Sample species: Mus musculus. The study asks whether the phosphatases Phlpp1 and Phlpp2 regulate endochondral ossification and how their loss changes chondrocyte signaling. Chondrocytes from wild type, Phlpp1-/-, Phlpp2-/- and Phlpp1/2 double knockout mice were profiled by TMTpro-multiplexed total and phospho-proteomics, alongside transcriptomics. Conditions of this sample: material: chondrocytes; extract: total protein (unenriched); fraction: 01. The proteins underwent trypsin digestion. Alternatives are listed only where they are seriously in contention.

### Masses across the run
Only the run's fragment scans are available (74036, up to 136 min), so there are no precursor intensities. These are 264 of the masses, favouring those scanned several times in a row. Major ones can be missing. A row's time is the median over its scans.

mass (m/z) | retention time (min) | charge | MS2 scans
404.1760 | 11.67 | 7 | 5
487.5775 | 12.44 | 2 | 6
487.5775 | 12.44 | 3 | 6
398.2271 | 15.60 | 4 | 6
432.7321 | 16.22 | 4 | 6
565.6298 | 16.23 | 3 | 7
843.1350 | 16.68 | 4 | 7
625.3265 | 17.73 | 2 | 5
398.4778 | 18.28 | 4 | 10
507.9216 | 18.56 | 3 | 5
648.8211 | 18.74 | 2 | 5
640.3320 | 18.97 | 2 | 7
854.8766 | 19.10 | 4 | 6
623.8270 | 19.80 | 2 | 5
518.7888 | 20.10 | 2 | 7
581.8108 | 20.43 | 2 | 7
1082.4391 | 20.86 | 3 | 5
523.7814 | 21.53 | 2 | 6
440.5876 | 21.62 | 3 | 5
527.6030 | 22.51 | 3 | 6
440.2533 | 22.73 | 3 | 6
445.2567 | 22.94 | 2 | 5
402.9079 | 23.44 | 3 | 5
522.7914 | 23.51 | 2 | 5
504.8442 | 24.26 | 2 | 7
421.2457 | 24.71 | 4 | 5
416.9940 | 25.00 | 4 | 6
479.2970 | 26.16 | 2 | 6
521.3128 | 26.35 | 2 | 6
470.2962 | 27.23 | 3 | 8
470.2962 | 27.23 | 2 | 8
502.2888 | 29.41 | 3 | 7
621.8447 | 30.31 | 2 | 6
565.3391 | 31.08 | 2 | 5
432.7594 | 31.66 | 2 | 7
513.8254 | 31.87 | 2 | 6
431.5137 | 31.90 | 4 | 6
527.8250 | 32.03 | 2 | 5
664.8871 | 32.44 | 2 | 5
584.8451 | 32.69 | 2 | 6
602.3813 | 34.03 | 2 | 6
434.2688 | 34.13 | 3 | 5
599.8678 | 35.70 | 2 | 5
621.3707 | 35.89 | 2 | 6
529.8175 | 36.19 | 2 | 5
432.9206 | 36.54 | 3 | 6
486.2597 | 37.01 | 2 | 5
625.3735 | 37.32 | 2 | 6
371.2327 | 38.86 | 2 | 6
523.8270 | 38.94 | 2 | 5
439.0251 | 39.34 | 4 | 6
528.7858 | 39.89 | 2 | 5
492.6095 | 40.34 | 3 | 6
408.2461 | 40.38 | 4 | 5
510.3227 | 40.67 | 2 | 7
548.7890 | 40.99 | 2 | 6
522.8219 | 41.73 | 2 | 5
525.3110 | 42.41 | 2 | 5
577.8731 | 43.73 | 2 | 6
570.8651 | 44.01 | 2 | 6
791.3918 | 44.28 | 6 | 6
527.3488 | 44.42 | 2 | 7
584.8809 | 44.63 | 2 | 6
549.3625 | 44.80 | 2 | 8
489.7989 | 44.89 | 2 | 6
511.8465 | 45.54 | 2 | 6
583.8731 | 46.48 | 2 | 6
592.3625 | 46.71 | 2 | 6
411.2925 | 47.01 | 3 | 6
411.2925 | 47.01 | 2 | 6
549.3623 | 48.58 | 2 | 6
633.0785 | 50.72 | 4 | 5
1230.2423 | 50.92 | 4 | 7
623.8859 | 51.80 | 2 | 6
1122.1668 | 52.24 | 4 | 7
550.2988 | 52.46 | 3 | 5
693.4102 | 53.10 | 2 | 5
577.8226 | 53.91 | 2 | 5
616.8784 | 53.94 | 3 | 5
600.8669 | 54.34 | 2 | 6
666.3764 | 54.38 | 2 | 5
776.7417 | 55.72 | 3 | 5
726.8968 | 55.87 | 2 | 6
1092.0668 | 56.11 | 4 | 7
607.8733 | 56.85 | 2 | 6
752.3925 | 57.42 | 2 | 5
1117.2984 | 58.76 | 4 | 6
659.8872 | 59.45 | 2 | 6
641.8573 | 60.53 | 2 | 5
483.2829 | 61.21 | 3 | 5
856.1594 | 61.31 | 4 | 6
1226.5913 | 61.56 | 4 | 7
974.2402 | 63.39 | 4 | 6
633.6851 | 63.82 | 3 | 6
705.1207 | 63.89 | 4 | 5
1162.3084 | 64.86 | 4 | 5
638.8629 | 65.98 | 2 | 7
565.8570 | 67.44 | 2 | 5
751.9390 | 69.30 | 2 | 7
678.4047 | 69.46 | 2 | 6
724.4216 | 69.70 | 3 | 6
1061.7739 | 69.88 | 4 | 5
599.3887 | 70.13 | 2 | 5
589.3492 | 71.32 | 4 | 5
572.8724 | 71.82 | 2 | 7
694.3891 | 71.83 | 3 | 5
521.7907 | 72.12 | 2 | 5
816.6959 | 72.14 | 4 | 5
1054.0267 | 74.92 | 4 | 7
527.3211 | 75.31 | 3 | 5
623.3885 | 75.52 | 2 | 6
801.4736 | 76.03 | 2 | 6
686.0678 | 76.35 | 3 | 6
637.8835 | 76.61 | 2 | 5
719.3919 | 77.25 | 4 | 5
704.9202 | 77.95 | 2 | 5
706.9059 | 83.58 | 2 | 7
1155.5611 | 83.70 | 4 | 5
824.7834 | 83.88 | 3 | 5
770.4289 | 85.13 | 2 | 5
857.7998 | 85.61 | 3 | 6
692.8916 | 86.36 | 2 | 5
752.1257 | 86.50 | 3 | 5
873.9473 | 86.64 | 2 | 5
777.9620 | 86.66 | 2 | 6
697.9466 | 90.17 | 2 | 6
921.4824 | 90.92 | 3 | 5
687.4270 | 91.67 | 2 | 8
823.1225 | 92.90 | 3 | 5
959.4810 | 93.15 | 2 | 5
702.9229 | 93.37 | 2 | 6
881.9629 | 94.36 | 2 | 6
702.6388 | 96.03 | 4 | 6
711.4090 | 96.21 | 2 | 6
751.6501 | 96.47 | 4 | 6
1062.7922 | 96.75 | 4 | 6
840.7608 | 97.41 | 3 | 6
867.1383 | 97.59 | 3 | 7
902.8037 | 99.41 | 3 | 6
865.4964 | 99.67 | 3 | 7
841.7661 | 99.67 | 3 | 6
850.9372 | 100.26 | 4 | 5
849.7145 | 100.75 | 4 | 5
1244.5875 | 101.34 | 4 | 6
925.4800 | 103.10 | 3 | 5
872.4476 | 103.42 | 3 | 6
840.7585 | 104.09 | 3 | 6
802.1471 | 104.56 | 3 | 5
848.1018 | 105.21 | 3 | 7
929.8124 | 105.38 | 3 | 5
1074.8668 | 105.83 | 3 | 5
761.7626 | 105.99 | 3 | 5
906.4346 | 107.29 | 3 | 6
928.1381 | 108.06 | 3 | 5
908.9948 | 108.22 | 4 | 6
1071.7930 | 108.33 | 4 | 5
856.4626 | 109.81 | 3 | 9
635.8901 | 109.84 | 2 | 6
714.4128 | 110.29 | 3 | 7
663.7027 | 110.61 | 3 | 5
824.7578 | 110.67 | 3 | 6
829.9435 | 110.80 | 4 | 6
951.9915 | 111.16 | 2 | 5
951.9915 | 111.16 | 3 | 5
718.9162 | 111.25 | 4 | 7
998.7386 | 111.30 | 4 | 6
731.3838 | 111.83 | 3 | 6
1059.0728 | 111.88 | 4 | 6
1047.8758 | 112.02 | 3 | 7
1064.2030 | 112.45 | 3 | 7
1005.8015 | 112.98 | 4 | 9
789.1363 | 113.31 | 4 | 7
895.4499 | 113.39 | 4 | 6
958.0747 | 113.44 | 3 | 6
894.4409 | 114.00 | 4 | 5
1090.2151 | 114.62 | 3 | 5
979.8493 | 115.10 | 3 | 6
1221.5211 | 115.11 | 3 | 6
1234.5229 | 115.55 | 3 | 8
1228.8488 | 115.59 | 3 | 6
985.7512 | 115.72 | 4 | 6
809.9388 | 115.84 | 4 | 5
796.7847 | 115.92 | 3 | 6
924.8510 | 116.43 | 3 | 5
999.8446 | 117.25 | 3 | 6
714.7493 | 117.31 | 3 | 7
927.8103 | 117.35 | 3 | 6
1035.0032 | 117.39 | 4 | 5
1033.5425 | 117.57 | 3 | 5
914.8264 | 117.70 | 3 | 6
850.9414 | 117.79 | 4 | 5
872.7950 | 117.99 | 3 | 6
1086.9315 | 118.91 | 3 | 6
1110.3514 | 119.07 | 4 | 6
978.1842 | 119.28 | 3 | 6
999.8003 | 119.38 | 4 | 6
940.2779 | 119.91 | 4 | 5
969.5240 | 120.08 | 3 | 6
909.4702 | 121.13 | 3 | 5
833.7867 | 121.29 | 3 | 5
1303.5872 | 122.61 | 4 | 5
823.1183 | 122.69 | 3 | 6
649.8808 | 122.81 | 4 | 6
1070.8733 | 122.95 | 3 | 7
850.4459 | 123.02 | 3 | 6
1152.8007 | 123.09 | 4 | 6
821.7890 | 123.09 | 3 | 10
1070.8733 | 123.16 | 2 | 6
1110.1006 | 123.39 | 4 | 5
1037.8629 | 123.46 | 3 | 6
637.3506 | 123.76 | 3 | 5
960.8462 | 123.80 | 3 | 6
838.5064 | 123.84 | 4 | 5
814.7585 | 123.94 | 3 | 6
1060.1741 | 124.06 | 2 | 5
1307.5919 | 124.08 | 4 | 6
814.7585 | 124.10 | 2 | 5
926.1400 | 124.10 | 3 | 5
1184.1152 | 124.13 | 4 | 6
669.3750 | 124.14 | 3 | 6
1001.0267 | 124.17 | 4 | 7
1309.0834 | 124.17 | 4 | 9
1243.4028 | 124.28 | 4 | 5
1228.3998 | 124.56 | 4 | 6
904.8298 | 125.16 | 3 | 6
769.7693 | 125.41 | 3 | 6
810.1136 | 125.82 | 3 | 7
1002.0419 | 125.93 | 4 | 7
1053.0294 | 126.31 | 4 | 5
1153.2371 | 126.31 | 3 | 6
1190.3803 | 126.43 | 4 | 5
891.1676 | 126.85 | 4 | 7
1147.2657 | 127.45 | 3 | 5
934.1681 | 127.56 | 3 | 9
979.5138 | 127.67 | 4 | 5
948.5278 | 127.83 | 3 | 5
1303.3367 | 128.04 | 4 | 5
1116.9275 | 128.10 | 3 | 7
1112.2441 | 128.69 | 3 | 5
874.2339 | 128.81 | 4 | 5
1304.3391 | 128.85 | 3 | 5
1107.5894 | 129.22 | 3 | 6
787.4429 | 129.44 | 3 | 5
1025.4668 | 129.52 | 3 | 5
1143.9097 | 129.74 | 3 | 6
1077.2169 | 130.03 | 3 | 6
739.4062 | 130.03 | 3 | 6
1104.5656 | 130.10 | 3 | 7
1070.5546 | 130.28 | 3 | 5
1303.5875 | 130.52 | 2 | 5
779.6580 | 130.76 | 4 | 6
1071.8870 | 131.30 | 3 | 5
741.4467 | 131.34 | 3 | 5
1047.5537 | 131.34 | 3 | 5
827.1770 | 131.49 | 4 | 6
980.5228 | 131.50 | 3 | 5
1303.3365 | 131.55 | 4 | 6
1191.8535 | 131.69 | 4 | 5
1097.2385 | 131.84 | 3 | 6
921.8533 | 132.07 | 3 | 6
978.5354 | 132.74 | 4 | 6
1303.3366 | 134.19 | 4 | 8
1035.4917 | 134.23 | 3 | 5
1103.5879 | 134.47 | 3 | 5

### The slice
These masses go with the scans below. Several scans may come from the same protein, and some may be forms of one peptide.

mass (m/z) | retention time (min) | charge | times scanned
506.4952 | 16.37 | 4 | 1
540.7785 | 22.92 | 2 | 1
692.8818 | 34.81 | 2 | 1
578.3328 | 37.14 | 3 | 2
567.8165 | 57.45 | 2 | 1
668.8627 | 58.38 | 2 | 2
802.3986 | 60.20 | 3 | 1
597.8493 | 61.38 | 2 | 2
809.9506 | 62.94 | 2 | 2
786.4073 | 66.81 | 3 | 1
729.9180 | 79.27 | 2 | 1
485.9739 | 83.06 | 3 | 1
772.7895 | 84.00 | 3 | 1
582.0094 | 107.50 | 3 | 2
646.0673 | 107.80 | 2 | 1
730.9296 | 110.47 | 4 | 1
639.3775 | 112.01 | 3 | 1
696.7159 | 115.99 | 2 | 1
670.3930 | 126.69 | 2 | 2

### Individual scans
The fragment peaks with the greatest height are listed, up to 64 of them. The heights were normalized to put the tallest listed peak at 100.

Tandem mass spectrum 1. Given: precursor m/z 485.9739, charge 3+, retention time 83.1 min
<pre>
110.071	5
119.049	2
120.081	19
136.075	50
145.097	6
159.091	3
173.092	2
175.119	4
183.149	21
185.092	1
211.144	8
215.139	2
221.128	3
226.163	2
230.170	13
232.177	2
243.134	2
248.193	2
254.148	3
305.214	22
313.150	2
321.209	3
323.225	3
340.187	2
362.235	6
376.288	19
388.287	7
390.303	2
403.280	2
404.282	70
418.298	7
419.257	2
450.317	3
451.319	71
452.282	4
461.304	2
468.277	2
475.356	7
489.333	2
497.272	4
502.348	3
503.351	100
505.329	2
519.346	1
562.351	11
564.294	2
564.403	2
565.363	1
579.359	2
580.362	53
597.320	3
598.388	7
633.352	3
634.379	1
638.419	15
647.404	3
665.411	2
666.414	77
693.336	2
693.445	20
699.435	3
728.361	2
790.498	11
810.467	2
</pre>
Peaks accounted for: y(1) 451.319, y(1)^2+ 226.163, y(2) 580.362, y(3) 693.445, y(4) 790.498, b(1) 404.282, b(2) 503.351, b(3) 666.414, y(2)-H2O 562.351, y(5)-H2O^2+ 468.277, a(1) 376.288, a(2) 475.356, a(3) 638.419, internal-PL-CO 183.149, internal-PL 211.144, internal-LE-CO 215.139, internal-LE 243.134, internal-PLE 340.187, imm Y 136.075, tag ion 305.214
Candidate: (tmtpro)-VVYPLEK(tmtpro), 99%
From: H/ACA ribonucleoprotein complex subunit DKC1 (Dkc1, Q9ESX5)

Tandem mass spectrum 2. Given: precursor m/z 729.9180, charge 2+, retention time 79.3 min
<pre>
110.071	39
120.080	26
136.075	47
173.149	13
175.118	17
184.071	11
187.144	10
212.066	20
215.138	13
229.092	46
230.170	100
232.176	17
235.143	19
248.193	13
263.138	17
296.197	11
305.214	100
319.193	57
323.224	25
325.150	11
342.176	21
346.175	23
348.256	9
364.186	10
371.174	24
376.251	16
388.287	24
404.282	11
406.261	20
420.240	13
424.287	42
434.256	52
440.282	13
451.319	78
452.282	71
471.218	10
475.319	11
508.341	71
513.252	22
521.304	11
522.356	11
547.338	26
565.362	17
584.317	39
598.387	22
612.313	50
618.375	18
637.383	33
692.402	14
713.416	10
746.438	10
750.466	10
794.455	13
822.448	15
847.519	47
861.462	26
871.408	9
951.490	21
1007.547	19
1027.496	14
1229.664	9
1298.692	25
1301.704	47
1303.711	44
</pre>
Peaks accounted for: y(1) 451.319, y(2) 508.341, y(3) 637.383, y(4) 750.466, y(5) 847.519, y(6) 1007.547, b(1) 452.282, b(2) 612.313, b(4) 822.448, b(5) 951.490, a(1) 424.287, a(2) 584.317, a(4) 794.455, internal-C(cam)PL 371.174, imm F 120.080, tag ion 305.214
Candidate: (tmtpro)-FC(cam)PLEGK(tmtpro), 99%
From: Xylosyltransferase 1 (Xylt1, F8VPK6)
Likely co-fragmented peptide: (tmtpro)-EIAQDFK(tmtpro)/2 at m/z 729.93, with b(2) 547.338, y(2) 598.387, b(3) 618.375, y(3) 713.416, b(4) 746.438, b(5) 861.462

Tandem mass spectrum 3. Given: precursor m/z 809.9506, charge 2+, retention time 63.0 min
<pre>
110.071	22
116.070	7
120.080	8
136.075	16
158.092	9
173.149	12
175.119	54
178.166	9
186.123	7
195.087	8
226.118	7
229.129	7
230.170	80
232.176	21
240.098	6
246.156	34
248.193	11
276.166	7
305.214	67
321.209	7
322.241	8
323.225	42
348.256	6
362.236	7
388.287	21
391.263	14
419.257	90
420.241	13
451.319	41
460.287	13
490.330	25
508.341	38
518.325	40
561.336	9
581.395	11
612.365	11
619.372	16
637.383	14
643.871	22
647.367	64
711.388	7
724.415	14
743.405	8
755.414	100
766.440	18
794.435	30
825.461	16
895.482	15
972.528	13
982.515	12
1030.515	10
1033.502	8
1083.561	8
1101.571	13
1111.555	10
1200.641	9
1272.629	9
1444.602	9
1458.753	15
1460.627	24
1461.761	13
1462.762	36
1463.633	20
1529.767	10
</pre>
Peaks accounted for: y(1) 451.319, y(2) 508.341, y(3) 637.383, y(4) 724.415, y(5) 825.461, y(6) 972.528, y(7) 1101.571, y(8) 1200.641, b(1) 419.257, b(2) 518.325, b(3) 647.367, b(4) 794.435, b(5) 895.482, b(6) 982.515, b(7) 1111.555, y(7)-H2O 1083.561, a(1) 391.263, a(2) 490.330, a(3) 619.372, a(4) 766.440, imm F 120.080, tag ion 305.214
Candidate: (tmtpro)-NVEFTSEGK(tmtpro), 99%
From: Leucine-rich repeats and immunoglobulin-like domains protein 3 (Lrig3, Q6P1C6)

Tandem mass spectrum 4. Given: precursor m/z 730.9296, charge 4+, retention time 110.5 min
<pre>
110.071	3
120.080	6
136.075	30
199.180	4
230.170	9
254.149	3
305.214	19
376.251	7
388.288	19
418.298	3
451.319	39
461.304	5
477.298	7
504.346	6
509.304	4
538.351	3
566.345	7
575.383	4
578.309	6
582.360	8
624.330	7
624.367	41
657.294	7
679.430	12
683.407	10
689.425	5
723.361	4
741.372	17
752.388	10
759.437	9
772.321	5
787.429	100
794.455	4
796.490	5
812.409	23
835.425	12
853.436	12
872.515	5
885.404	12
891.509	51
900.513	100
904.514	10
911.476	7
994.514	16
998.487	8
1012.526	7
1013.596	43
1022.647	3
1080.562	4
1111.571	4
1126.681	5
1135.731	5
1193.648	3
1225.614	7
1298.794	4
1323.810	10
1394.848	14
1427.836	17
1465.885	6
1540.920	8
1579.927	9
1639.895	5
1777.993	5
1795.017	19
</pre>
Peaks accounted for: y(1) 451.319, y(2) 566.345, y(3) 679.430, y(4) 794.455, y(5) 891.509, y(6) 1323.810, y(7) 1394.848, y(8) 1465.885, y(9) 1579.927, y(12) 1795.017, b(1) 376.251, b(2) 477.298, b(3) 624.367, b(4) 787.429, b(5) 900.513, b(6) 1013.596, b(7) 1126.681, y(12)-NH3 1777.993, a(4) 759.437, a(5) 872.515, internal-AK(tmtpro) 504.346, internal-AAK(tmtpro) 575.383, internal-NAAK(tmtpro) 689.425, imm F 120.080, imm Y 136.075, tag ion 305.214
Candidate: (tmtpro)-ATFYLLIGSANAAK(tmtpro)PDLDK(tmtpro), 99%
From: Mitochondrial import receptor subunit TOM70 (Tomm70, Q9CZW5)
Likely co-fragmented peptide: (tmtpro)-GFDQTINLILDESHER/3 at m/z 731.05, with b(2) 509.304, b(3) 624.330, y(5) 657.294, b(4) 752.388, y(6) 772.321, b(5) 853.436, y(7) 885.404, y(8) 998.487, b(7) 1080.562, y(9) 1111.571, b(8) 1193.648, y(10) 1225.614

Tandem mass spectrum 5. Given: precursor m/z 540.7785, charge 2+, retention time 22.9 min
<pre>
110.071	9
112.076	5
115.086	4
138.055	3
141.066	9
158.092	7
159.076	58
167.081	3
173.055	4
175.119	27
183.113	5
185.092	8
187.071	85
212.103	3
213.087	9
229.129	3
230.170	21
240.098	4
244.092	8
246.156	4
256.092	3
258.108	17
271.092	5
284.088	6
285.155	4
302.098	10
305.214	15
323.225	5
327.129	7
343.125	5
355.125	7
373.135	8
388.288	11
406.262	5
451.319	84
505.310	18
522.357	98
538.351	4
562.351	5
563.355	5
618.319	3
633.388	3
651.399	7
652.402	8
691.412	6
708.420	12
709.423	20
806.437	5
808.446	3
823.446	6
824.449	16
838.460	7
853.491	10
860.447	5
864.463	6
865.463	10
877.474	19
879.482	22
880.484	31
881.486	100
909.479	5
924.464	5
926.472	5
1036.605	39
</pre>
Peaks accounted for: y(1) 451.319, y(2) 522.357, y(3) 651.399, y(4) 708.420, y(5) 823.446, b(2) 187.071, b(3) 258.108, b(4) 373.135, y(3)-H2O 633.388, b(3)-H2O 240.098, b(4)-H2O 355.125, a(2) 159.076, internal-DG 173.055, internal-ADG 244.092, internal-DGE-H2O 284.088, internal-DGE 302.098, tag ion 305.214
Candidate: DAADGEAK(tmtpro), 99%
From: Brain acid soluble protein 1 (Basp1, Q91XV3)

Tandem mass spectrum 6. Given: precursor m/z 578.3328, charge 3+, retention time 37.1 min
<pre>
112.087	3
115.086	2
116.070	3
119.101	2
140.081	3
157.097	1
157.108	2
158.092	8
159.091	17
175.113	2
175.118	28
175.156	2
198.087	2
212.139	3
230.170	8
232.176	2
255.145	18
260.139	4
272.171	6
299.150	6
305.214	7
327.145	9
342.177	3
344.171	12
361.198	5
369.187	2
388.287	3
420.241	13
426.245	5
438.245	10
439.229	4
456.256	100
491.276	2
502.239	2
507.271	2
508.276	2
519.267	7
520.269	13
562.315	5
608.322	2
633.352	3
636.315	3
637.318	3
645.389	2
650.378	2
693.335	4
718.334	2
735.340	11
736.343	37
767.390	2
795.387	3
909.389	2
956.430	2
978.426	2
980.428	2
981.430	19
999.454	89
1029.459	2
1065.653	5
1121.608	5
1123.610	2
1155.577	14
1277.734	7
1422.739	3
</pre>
Peaks accounted for: y(1) 175.118, y(2) 272.171, y(4) 456.256, b(1) 420.241, b(2) 491.276, b(3) 562.315, b(4) 633.352, b(5) 1065.653, b(7) 1277.734, y(1)-H2O 157.108, y(1)-NH3 158.092, y(2)-NH3 255.145, y(3)-NH3 342.177, y(4)-H2O 438.245, y(4)-NH3 439.229, internal-K(tmtpro)PD 645.389, imm R-NH3 112.087, tag ion 305.214
Candidate: (tmtpro)-DAAAK(tmtpro)PDPSPR, 99%
From: Retrotransposon-derived protein PEG10 (Peg10, Q7TN75)
Likely co-fragmented peptide: (tmtpro)-DSEGTWR/2 at m/z 577.79, with y(2) 361.198, b(2) 507.271, y(4) 519.267, b(3) 636.315, b(4) 693.335, y(6) 735.340

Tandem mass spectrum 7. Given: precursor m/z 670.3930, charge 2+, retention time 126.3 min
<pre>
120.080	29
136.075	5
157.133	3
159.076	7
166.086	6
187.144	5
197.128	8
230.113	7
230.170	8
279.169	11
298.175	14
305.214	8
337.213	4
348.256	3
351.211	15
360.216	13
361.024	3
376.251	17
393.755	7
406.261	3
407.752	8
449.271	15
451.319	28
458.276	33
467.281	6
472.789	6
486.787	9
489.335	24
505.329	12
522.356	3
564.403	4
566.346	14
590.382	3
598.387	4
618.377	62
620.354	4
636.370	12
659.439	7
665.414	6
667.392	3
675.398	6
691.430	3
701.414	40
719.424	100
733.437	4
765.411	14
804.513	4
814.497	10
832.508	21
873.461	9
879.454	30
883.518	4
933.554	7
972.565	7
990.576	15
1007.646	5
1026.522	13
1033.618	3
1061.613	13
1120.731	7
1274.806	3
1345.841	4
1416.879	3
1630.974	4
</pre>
Peaks accounted for: y(1) 166.086, y(2) 279.169, b(1) 376.251, b(2) 489.335, b(3) 618.377, b(4) 719.424, b(5) 832.508, b(6) 933.554, b(7) 990.576, b(8) 1061.613, b(4)-H2O 701.414, b(5)-H2O 814.497, b(7)-H2O 972.565, a(1) 348.256, a(3) 590.382, a(4) 691.430, a(5) 804.513, a(8) 1033.618, internal-TG 159.076, internal-TGA 230.113, imm F 120.080, tag ion 305.214
Candidate: (tmtpro)-ALETLTGALF, 99%
From: H/ACA ribonucleoprotein complex subunit DKC1 (Dkc1, Q9ESX5)

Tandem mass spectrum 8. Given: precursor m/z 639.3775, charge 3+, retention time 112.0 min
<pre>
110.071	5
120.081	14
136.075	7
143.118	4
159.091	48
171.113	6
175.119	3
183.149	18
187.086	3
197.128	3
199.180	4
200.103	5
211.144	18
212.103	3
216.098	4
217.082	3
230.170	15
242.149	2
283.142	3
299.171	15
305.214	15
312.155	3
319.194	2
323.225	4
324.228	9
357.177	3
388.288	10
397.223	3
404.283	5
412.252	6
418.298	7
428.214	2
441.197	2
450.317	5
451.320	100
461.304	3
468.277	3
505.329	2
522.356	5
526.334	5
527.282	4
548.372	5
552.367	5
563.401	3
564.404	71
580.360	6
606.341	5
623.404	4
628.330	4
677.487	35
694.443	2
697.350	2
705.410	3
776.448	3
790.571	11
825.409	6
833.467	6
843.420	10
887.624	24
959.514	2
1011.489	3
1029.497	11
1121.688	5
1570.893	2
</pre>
Peaks accounted for: y(1) 451.320, y(2) 564.404, y(3) 677.487, y(4) 790.571, y(5) 887.624, b(2) 171.113, b(3) 299.171, b(4) 412.252, b(5) 527.282, b(6) 628.330, b(8) 843.420, b(9) 1029.497, b(7)-H2O 697.350, b(8)-H2O 825.409, b(9)-H2O 1011.489, a(2) 143.118, internal-PL-CO 183.149, internal-AQ 200.103, internal-PL 211.144, internal-SQ 216.098, internal-DT 217.082, internal-QL 242.149, internal-PLL 324.228, internal-QLD 357.177, internal-WPL 397.223, internal-AQLD 428.214, imm W 159.091, tag ion 305.214
Candidate: VAQLDTSQWPLLLK(tmtpro), 99%
From: H/ACA ribonucleoprotein complex subunit DKC1 (Dkc1, Q9ESX5)

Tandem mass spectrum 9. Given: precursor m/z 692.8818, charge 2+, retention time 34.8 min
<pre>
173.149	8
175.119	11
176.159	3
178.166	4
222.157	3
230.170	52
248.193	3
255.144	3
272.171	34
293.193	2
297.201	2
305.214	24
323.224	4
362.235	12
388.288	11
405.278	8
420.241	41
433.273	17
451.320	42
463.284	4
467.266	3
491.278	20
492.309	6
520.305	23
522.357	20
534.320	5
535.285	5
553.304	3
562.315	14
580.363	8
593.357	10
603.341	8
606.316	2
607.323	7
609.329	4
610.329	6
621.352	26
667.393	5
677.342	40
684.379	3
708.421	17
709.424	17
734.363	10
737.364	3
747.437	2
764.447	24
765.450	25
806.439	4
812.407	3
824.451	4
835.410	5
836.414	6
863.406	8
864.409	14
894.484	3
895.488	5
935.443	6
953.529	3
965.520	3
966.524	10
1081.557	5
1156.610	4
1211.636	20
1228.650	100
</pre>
Relative to scan 5, this peptide measures about 304.21 Da heavier. The peaks in common include that scan's y(1), y(2) and y(4). Moved by the same mass: that scan's b(2) to 491.278, b(3) to 562.315, b(4) to 677.342.
Peaks accounted for: y(1) 451.320, y(2) 522.357, y(4) 708.421, y(6) 894.484, y(7) 965.520, b(1) 420.241, b(2) 491.278, b(3) 562.315, b(4) 677.342, b(5) 734.363, b(6) 863.406, a(2) 463.284, a(3) 534.320, a(6) 835.410, tag ion 305.214
Candidate: (tmtpro)-DAADGEAK(tmtpro), 99%
From: Brain acid soluble protein 1 (Basp1, Q91XV3)

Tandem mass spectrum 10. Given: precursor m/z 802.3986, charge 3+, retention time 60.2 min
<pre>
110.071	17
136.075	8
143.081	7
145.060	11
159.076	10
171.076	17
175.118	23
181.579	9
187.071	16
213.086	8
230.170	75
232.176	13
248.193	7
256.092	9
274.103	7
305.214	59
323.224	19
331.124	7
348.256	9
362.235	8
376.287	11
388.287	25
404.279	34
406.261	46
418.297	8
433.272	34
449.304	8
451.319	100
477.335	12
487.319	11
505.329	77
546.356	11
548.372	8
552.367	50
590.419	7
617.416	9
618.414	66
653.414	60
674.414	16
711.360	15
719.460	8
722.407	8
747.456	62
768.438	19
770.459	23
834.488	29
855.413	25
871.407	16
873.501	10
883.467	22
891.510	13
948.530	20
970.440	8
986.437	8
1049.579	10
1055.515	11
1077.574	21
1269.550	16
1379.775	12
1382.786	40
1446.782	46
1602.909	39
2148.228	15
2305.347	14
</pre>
Peaks accounted for: y(1) 451.319, y(2) 552.367, y(3) 653.414, y(4) 768.438, y(5) 883.467, y(7) 1055.515, b(1) 406.261, b(2) 505.329, b(3) 618.414, b(4) 747.456, b(5) 834.488, b(6) 891.510, b(7) 948.530, b(8) 1077.574, b(2)-H2O 487.319, b(6)-H2O 873.501, a(2) 477.335, a(3) 590.419, a(4) 719.460, a(8) 1049.579, internal-SG 145.060, internal-TG 159.076, internal-GE 187.071, internal-ESG-H2O 256.092, internal-ESG 274.103, internal-ESGG 331.124, tag ion 305.214
Candidate: (tmtpro)-TVLESGGETGDGDN(deam)DTTK(tmtpro), 99%
From: H/ACA ribonucleoprotein complex subunit DKC1 (Dkc1, Q9ESX5)

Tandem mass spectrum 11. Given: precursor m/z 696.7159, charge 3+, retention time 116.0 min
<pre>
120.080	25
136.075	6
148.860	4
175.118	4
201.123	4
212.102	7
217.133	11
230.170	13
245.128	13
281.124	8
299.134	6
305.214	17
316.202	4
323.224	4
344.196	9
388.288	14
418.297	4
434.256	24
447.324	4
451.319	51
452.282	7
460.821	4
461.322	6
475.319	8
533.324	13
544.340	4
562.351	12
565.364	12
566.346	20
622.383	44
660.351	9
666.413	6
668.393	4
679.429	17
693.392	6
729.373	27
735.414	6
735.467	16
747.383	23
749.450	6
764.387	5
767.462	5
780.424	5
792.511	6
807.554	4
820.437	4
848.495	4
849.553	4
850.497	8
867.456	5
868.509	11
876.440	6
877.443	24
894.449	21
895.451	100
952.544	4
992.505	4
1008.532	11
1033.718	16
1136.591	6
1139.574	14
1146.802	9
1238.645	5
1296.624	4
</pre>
Peaks accounted for: y(1) 451.319, y(2) 566.346, y(3) 679.429, y(4) 792.511, y(5) 952.544, b(2) 475.319, b(3) 562.351, b(4) 693.392, b(5) 780.424, b(6) 895.451, b(7) 1008.532, b(8) 1136.591, b(9) 1296.624, b(3)-H2O 544.340, b(6)-H2O 877.443, a(2) 447.324, a(6) 867.456, tag ion 305.214
Candidate: (tmtpro)-GISMSDIQC(cam)LLDK(tmtpro), 99%
From: Inositol 1,4,5-trisphosphate-gated calcium channel ITPR2 (Itpr2, Q9Z329)
Likely co-fragmented peptide: (tmtpro)-EPESFPFVILGNK(tmtpro)/3 at m/z 695.73, with y(2) 565.364, y(3) 622.383, b(3) 660.351, y(4) 735.467, b(4) 747.383, b(5) 894.449

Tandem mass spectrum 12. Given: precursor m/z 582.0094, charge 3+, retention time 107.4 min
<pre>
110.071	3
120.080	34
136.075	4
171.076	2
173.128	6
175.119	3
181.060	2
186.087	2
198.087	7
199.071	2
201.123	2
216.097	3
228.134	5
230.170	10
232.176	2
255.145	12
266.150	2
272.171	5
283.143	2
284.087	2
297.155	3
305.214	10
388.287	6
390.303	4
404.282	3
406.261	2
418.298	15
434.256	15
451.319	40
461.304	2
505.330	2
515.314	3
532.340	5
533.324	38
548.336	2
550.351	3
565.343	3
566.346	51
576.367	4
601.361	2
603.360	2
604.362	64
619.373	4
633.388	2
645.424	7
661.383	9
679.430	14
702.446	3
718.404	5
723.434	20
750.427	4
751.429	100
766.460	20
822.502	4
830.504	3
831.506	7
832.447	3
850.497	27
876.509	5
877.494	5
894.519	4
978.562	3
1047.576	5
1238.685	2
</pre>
Peaks accounted for: y(1) 451.319, y(2) 566.346, y(3) 679.430, y(4) 766.460, y(5) 894.519, b(1) 418.298, b(2) 533.324, b(3) 604.362, b(4) 751.429, b(5) 850.497, b(6) 978.562, y(2)-H2O 548.336, y(5)-H2O 876.509, y(5)-NH3 877.494, b(2)-H2O 515.314, b(7)-H2O 1047.576, a(1) 390.303, a(2) 505.330, a(3) 576.367, a(4) 723.434, a(5) 822.502, internal-SL-CO 173.128, internal-QS-H2O 198.087, internal-SL 201.123, internal-QS 216.097, internal-VQ 228.134, imm F 120.080, tag ion 305.214
Candidate: (tmtpro)-IDAFVQSLDK(tmtpro), 99%
From: O-phosphoseryl-tRNA(Sec) selenium transferase (Sepsecs, Q6P6M7)

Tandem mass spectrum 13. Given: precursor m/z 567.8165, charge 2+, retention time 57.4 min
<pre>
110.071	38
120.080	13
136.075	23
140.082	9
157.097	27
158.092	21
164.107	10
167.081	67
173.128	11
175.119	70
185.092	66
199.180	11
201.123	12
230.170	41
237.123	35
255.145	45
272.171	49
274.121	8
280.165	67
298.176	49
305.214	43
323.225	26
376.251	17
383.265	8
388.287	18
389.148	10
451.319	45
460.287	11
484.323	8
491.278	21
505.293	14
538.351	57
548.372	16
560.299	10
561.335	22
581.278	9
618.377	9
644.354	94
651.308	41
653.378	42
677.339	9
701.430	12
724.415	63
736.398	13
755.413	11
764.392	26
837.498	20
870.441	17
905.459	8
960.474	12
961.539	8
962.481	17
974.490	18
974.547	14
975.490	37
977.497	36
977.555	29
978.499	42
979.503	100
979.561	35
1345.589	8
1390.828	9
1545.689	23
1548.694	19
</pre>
Peaks accounted for: y(1) 175.119, y(2) 272.171, y(4) 484.323, y(5) 644.354, b(1) 376.251, b(2) 491.278, b(3) 651.308, b(4) 764.392, y(1)-NH3 158.092, y(2)-NH3 255.145, a(4) 736.398, internal-DC(cam)L 389.148, tag ion 305.214
Candidate: (tmtpro)-ADC(cam)LVPR, 99%
From: Inositol 1,4,5-trisphosphate-gated calcium channel ITPR2 (Itpr2, Q9Z329)

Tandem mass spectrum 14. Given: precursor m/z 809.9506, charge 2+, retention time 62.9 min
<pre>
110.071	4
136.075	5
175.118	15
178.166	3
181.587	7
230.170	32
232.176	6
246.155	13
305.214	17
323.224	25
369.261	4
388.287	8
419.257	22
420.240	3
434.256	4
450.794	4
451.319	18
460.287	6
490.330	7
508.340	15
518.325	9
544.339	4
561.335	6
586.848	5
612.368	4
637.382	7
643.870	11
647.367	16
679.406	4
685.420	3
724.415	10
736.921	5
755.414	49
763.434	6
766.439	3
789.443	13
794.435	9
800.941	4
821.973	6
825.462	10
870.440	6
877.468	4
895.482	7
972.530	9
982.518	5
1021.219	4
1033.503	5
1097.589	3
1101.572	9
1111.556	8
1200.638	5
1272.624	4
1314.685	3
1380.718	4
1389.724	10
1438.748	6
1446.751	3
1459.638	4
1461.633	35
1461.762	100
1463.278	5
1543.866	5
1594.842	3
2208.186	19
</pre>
Same precursor as scan 3 and at about the same time. Recurring here: scan 3's y(1), y(2), y(3), y(4), y(5), y(6), y(7) and y(8).
Peaks accounted for: y(1) 451.319, y(2) 508.340, y(3) 637.382, y(4) 724.415, y(5) 825.462, y(6) 972.530, y(7) 1101.572, y(8) 1200.638, b(1) 419.257, b(2) 518.325, b(3) 647.367, b(4) 794.435, b(5) 895.482, b(6) 982.518, b(7) 1111.556, b(5)-H2O 877.468, a(2) 490.330, a(4) 766.439, precursor-H2O^2+ 800.941, tag ion 305.214
Candidate: (tmtpro)-NVEFTSEGK(tmtpro), 99%
From: Leucine-rich repeats and immunoglobulin-like domains protein 3 (Lrig3, Q6P1C6)

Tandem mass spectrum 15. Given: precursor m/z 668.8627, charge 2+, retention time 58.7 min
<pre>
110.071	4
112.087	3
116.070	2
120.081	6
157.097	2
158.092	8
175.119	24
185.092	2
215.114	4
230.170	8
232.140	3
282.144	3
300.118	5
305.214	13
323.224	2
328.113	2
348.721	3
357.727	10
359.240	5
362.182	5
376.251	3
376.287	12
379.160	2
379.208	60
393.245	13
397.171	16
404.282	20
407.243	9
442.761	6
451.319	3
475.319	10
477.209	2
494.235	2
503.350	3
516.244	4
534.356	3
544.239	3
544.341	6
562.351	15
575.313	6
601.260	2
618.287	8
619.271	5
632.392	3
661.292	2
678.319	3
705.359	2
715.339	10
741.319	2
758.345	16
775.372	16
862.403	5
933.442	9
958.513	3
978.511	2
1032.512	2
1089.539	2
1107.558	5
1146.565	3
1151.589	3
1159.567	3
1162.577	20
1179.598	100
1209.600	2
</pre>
Peaks accounted for: y(1) 175.119, y(2) 232.140, y(3) 379.208, y(4) 494.235, y(6) 678.319, y(7) 775.372, y(8) 862.403, y(9) 933.442, b(1) 404.282, b(2) 475.319, b(3) 562.351, b(7) 958.513, y(1)-NH3 158.092, y(2)-NH3 215.114, y(3)-NH3 362.182, y(4)-NH3 477.209, y(6)-NH3 661.292, y(7)-NH3 758.345, b(3)-H2O 544.341, a(1) 376.287, a(3) 534.356, internal-SP-CO 157.097, internal-SP 185.092, internal-SPP 282.144, internal-PSD 300.118, internal-PPSD 397.171, internal-PPSDF 544.239, internal-PPSDFG 601.260, imm R-NH3 112.087, imm F 120.081, tag ion 305.214
Candidate: (tmtpro)-VASPPSDFGR, 99%
From: Xylosyltransferase 1 (Xylt1, F8VPK6)

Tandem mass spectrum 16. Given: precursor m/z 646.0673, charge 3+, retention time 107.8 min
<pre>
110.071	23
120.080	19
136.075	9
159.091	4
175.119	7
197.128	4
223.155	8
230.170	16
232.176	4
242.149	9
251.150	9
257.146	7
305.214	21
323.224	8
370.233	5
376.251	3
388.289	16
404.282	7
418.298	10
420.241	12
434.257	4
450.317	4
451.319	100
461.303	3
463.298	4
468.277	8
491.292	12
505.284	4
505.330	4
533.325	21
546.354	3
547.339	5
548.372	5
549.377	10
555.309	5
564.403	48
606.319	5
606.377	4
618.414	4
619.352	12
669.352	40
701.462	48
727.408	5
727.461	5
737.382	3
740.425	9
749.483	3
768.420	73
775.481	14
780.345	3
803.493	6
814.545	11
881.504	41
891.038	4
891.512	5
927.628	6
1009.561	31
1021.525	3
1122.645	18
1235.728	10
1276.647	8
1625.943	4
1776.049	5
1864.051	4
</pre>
Peaks accounted for: y(1) 451.319, y(2) 564.403, y(3) 701.462, y(4) 814.545, y(5) 927.628, b(1) 468.277, b(2) 555.309, b(3) 669.352, b(4) 768.420, b(5) 881.504, b(6) 1009.561, b(7) 1122.645, b(8) 1235.728, a(4) 740.425, internal-LH-CO 223.155, internal-IQ 242.149, internal-LH 251.150, imm H 110.071, imm Y 136.075, tag ion 305.214
Candidate: (tmtpro)-YSNVIQLLHIK(tmtpro), 99%
From: Inositol 1,4,5-trisphosphate-gated calcium channel ITPR2 (Itpr2, Q9Z329)

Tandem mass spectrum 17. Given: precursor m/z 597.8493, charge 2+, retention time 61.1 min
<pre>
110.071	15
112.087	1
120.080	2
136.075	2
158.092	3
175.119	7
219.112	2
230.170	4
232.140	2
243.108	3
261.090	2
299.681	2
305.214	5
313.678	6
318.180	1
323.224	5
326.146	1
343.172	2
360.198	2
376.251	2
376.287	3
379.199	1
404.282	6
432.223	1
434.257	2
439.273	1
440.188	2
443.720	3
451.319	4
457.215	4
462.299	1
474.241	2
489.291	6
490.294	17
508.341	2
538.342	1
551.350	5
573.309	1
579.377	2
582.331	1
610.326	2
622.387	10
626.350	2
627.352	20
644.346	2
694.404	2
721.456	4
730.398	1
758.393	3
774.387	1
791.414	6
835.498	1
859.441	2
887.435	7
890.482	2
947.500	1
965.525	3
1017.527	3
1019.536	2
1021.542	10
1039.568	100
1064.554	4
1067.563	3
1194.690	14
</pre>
Peaks accounted for: y(1) 175.119, y(3) 360.198, y(4) 474.241, y(7) 791.414, b(1) 404.282, b(4) 721.456, b(5) 835.498, y(1)-NH3 158.092, y(3)-NH3 343.172, y(4)-NH3 457.215, y(7)-NH3 774.387, a(1) 376.287, precursor 1194.690, imm R-NH3 112.087, imm F 120.080, tag ion 305.214
Candidate: (tmtpro)-VGFLNANR, 35% / (tmtpro)-VFGLNANR, 5%
From: Glucosaminyl-phosphatidylinositol-acyltransferase PIGW (Pigw, Q8C398), if the peptide is right
Likely co-fragmented peptide: (tmtpro)-ANHMEVLDAGK(tmtpro)/3 at m/z 598.33, with y(1) 451.319, b(2) 490.294, y(2) 508.341, y(3) 579.377, b(3) 627.352, y(4) 694.404, b(4) 758.393, b(5) 887.435

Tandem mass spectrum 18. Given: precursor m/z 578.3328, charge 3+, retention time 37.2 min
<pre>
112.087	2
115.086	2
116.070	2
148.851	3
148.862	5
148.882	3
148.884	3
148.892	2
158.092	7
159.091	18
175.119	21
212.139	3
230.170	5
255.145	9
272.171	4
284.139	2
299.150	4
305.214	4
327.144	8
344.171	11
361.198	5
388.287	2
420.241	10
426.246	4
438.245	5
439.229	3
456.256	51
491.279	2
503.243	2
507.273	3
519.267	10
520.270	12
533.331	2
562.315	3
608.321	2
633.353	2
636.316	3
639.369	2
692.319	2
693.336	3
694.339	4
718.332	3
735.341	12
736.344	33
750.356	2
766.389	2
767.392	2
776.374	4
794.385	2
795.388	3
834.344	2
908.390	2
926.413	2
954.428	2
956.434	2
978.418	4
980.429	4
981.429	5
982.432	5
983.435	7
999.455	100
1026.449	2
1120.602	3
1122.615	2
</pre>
Same precursor as scan 6 and at about the same time. Shared peaks include scan 6's b(1), b(2), b(3), b(4), y(1), y(2) and y(4).
Peaks accounted for: y(1) 175.119, y(2) 272.171, y(4) 456.256, b(1) 420.241, b(2) 491.279, b(3) 562.315, b(4) 633.353, b(5)^2+ 533.331, b(7)^2+ 639.369, y(1)-NH3 158.092, y(2)-NH3 255.145, y(4)-H2O 438.245, y(4)-NH3 439.229, imm R-NH3 112.087, tag ion 305.214
Candidate: (tmtpro)-DAAAK(tmtpro)PDPSPR, 99%
From: Retrotransposon-derived protein PEG10 (Peg10, Q7TN75)
Likely co-fragmented peptide: (tmtpro)-DSEGTWR/2 at m/z 577.79, with y(2) 361.198, b(2) 507.273, y(4) 519.267, b(3) 636.316, b(4) 693.336, y(6) 735.341, b(5) 794.385

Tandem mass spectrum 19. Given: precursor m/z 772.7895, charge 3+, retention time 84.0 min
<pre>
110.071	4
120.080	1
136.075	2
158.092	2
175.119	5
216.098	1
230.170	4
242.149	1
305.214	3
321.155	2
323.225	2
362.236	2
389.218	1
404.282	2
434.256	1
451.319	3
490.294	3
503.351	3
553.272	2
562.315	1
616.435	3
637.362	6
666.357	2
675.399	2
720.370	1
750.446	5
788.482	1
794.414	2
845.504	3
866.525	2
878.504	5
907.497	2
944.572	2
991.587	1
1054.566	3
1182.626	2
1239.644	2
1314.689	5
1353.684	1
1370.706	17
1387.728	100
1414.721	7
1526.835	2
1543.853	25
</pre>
Peaks accounted for: y(1) 451.319, y(5) 866.525, b(1) 434.256, b(2) 562.315, b(3) 675.399, b(4) 788.482, b(5) 845.504, b(6) 944.572, imm H 110.071, tag ion 305.214
Candidate: (tmtpro)-EQLLGVQQHLSNTLK(tmtpro), 90%
From: Cytospin-A (Specc1l, Q2KN98)
Likely co-fragmented peptide: (tmtpro)-GQFLQLSQYR/2 at m/z 772.43, with y(1) 175.119, b(2) 490.294, y(4) 553.272, b(3) 637.362, y(5) 666.357, b(4) 750.446, y(6) 794.414, b(5) 878.504, y(7) 907.497, b(6) 991.587, y(8) 1054.566, y(9) 1182.626

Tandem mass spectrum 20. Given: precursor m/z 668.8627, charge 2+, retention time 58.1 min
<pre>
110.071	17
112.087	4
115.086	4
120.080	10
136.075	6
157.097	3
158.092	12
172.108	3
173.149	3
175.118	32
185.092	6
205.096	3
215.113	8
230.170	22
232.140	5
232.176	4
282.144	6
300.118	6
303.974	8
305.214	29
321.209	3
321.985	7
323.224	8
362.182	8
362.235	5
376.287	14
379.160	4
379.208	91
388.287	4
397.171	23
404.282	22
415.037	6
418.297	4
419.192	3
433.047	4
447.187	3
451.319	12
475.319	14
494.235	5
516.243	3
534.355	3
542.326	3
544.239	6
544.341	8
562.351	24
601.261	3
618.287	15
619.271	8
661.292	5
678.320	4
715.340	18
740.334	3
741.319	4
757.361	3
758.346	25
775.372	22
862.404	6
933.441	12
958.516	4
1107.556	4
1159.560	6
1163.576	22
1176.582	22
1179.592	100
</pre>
Same precursor as scan 15. Recurring here: that scan's y(1), y(2), y(3), y(4), y(6), y(7), y(8) and y(9).
Peaks accounted for: y(1) 175.118, y(2) 232.140, y(3) 379.208, y(4) 494.235, y(6) 678.320, y(7) 775.372, y(8) 862.404, y(9) 933.441, b(1) 404.282, b(2) 475.319, b(3) 562.351, b(7) 958.516, y(1)-NH3 158.092, y(2)-NH3 215.113, y(3)-NH3 362.182, y(6)-NH3 661.292, y(7)-H2O 757.361, y(7)-NH3 758.346, b(3)-H2O 544.341, a(1) 376.287, a(3) 534.355, internal-SP-CO 157.097, internal-SP 185.092, internal-FG 205.096, internal-SPP 282.144, internal-PSD 300.118, internal-PPSD 397.171, internal-PSDF 447.187, internal-PPSDF 544.239, internal-PPSDFG 601.261, imm R-NH3 112.087, imm F 120.080, tag ion 305.214
Candidate: (tmtpro)-VASPPSDFGR, 99%
From: Xylosyltransferase 1 (Xylt1, F8VPK6)

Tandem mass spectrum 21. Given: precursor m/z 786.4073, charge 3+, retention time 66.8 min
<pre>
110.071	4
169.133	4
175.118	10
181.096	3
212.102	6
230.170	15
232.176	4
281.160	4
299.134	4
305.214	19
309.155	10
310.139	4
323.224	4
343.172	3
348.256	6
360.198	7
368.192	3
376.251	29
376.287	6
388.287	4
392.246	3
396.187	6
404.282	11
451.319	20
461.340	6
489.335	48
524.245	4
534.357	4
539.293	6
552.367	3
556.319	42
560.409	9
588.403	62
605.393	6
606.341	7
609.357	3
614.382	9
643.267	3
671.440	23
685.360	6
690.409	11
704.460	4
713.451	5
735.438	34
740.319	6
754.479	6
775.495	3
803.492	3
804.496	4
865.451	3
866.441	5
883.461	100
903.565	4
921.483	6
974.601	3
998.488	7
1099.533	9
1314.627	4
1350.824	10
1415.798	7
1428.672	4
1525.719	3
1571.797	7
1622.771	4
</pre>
Peaks accounted for: y(1) 175.118, y(4) 360.198, y(6) 556.319, y(7) 685.360, y(9) 883.461, y(10) 998.488, y(11) 1099.533, y(13) 1314.627, y(14) 1428.672, y(15) 1525.719, y(16) 1622.771, b(1) 376.251, b(2) 489.335, b(3) 588.403, b(4) 735.438, b(12) 1571.797, y(4)-NH3 343.172, y(6)-NH3 539.293, y(9)-H2O 865.451, y(9)-NH3 866.441, b(4)-CH4SO 671.440, a(1) 348.256, a(2) 461.340, a(3) 560.409, internal-PN 212.102, internal-PNS 299.134, internal-PPN 309.155, internal-PPNS 396.187, internal-PPNSQ 524.245, internal-PNSQTD 643.267, tag ion 305.214
Candidate: (tmtpro)-ALVM(ox)PPNSQTDPTEPVGGAR, 99%
From: Retrotransposon-derived protein PEG10 (Peg10, Q7TN75)

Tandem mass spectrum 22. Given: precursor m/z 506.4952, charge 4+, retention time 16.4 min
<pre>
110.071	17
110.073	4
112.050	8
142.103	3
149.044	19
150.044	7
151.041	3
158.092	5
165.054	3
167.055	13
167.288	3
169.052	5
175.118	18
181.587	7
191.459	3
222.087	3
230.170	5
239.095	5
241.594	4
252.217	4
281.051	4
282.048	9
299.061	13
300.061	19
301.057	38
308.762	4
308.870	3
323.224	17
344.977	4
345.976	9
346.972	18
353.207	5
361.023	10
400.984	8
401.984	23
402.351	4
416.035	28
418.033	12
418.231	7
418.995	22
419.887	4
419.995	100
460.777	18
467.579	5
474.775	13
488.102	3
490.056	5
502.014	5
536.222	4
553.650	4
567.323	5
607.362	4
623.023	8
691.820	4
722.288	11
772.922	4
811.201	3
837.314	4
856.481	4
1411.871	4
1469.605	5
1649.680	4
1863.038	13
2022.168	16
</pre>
Peaks accounted for: y(1) 175.118, y(4) 536.222, y(6) 722.288, y(7) 837.314, b(5)^2+ 418.231, b(6)^2+ 474.775, y(1)-NH3 158.092, imm H 110.071
Candidate: (tmtpro)-RAESSLHTDGENSC(cam)R, 90%
From: Xylosyltransferase 1 (Xylt1, F8VPK6)

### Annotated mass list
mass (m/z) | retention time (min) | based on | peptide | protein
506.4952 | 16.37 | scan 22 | (tmtpro)-RAESSLHTDGENSC(cam)R | Xylt1
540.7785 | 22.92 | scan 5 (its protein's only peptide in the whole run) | DAADGEAK(tmtpro) | Basp1 (rests on one peptide)
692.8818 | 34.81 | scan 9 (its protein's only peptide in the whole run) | (tmtpro)-DAADGEAK(tmtpro) | Basp1 (rests on one peptide)
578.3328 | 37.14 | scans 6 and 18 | (tmtpro)-DAAAK(tmtpro)PDPSPR | Peg10
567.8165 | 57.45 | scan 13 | (tmtpro)-ADC(cam)LVPR | Itpr2
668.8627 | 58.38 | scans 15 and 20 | (tmtpro)-VASPPSDFGR | Xylt1
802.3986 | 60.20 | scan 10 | (tmtpro)-TVLESGGETGDGDN(deam)DTTK(tmtpro) | Dkc1
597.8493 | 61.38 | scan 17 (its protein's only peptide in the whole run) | (tmtpro)-VGFLNANR (only a guess) | Pigw, if the peptide is right (rests on one peptide)
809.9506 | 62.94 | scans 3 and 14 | (tmtpro)-NVEFTSEGK(tmtpro) | Lrig3
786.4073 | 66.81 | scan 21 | (tmtpro)-ALVM(ox)PPNSQTDPTEPVGGAR | Peg10
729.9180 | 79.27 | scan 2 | (tmtpro)-FC(cam)PLEGK(tmtpro) | Xylt1
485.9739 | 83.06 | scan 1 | (tmtpro)-VVYPLEK(tmtpro) | Dkc1
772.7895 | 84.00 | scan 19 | (tmtpro)-EQLLGVQQHLSNTLK(tmtpro) | Specc1l
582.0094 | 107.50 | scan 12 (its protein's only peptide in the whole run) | (tmtpro)-IDAFVQSLDK(tmtpro) | Sepsecs (rests on one peptide)
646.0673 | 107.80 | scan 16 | (tmtpro)-YSNVIQLLHIK(tmtpro) | Itpr2
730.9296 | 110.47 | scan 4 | (tmtpro)-ATFYLLIGSANAAK(tmtpro)PDLDK(tmtpro) | Tomm70
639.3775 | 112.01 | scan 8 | VAQLDTSQWPLLLK(tmtpro) | Dkc1
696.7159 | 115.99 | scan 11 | (tmtpro)-GISMSDIQC(cam)LLDK(tmtpro) | Itpr2
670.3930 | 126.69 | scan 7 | (tmtpro)-ALETLTGALF | Dkc1

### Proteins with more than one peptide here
- Scans 1, 7, 8 and 10: 4 peptides of H/ACA ribonucleoprotein complex subunit DKC1 (Dkc1, Q9ESX5). These scans cover residues 44-57, 172-181, 285-291 and 477-494 of its 509 residues.
- Scans 2, 15, 20 and 22: 3 peptides of Xylosyltransferase 1 (Xylt1, F8VPK6). These scans cover residues 294-300, 656-670 and 721-730 of its 953 residues.
- Scans 6, 18 and 21: 2 peptides of Retrotransposon-derived protein PEG10 (Peg10, Q7TN75). These scans cover residues 299-329 of its 958 residues.
- Scans 11, 13 and 16: 3 peptides of Inositol 1,4,5-trisphosphate-gated calcium channel ITPR2 (Itpr2, Q9Z329). These scans cover residues 117-127, 377-383 and 1739-1751 of its 2701 residues.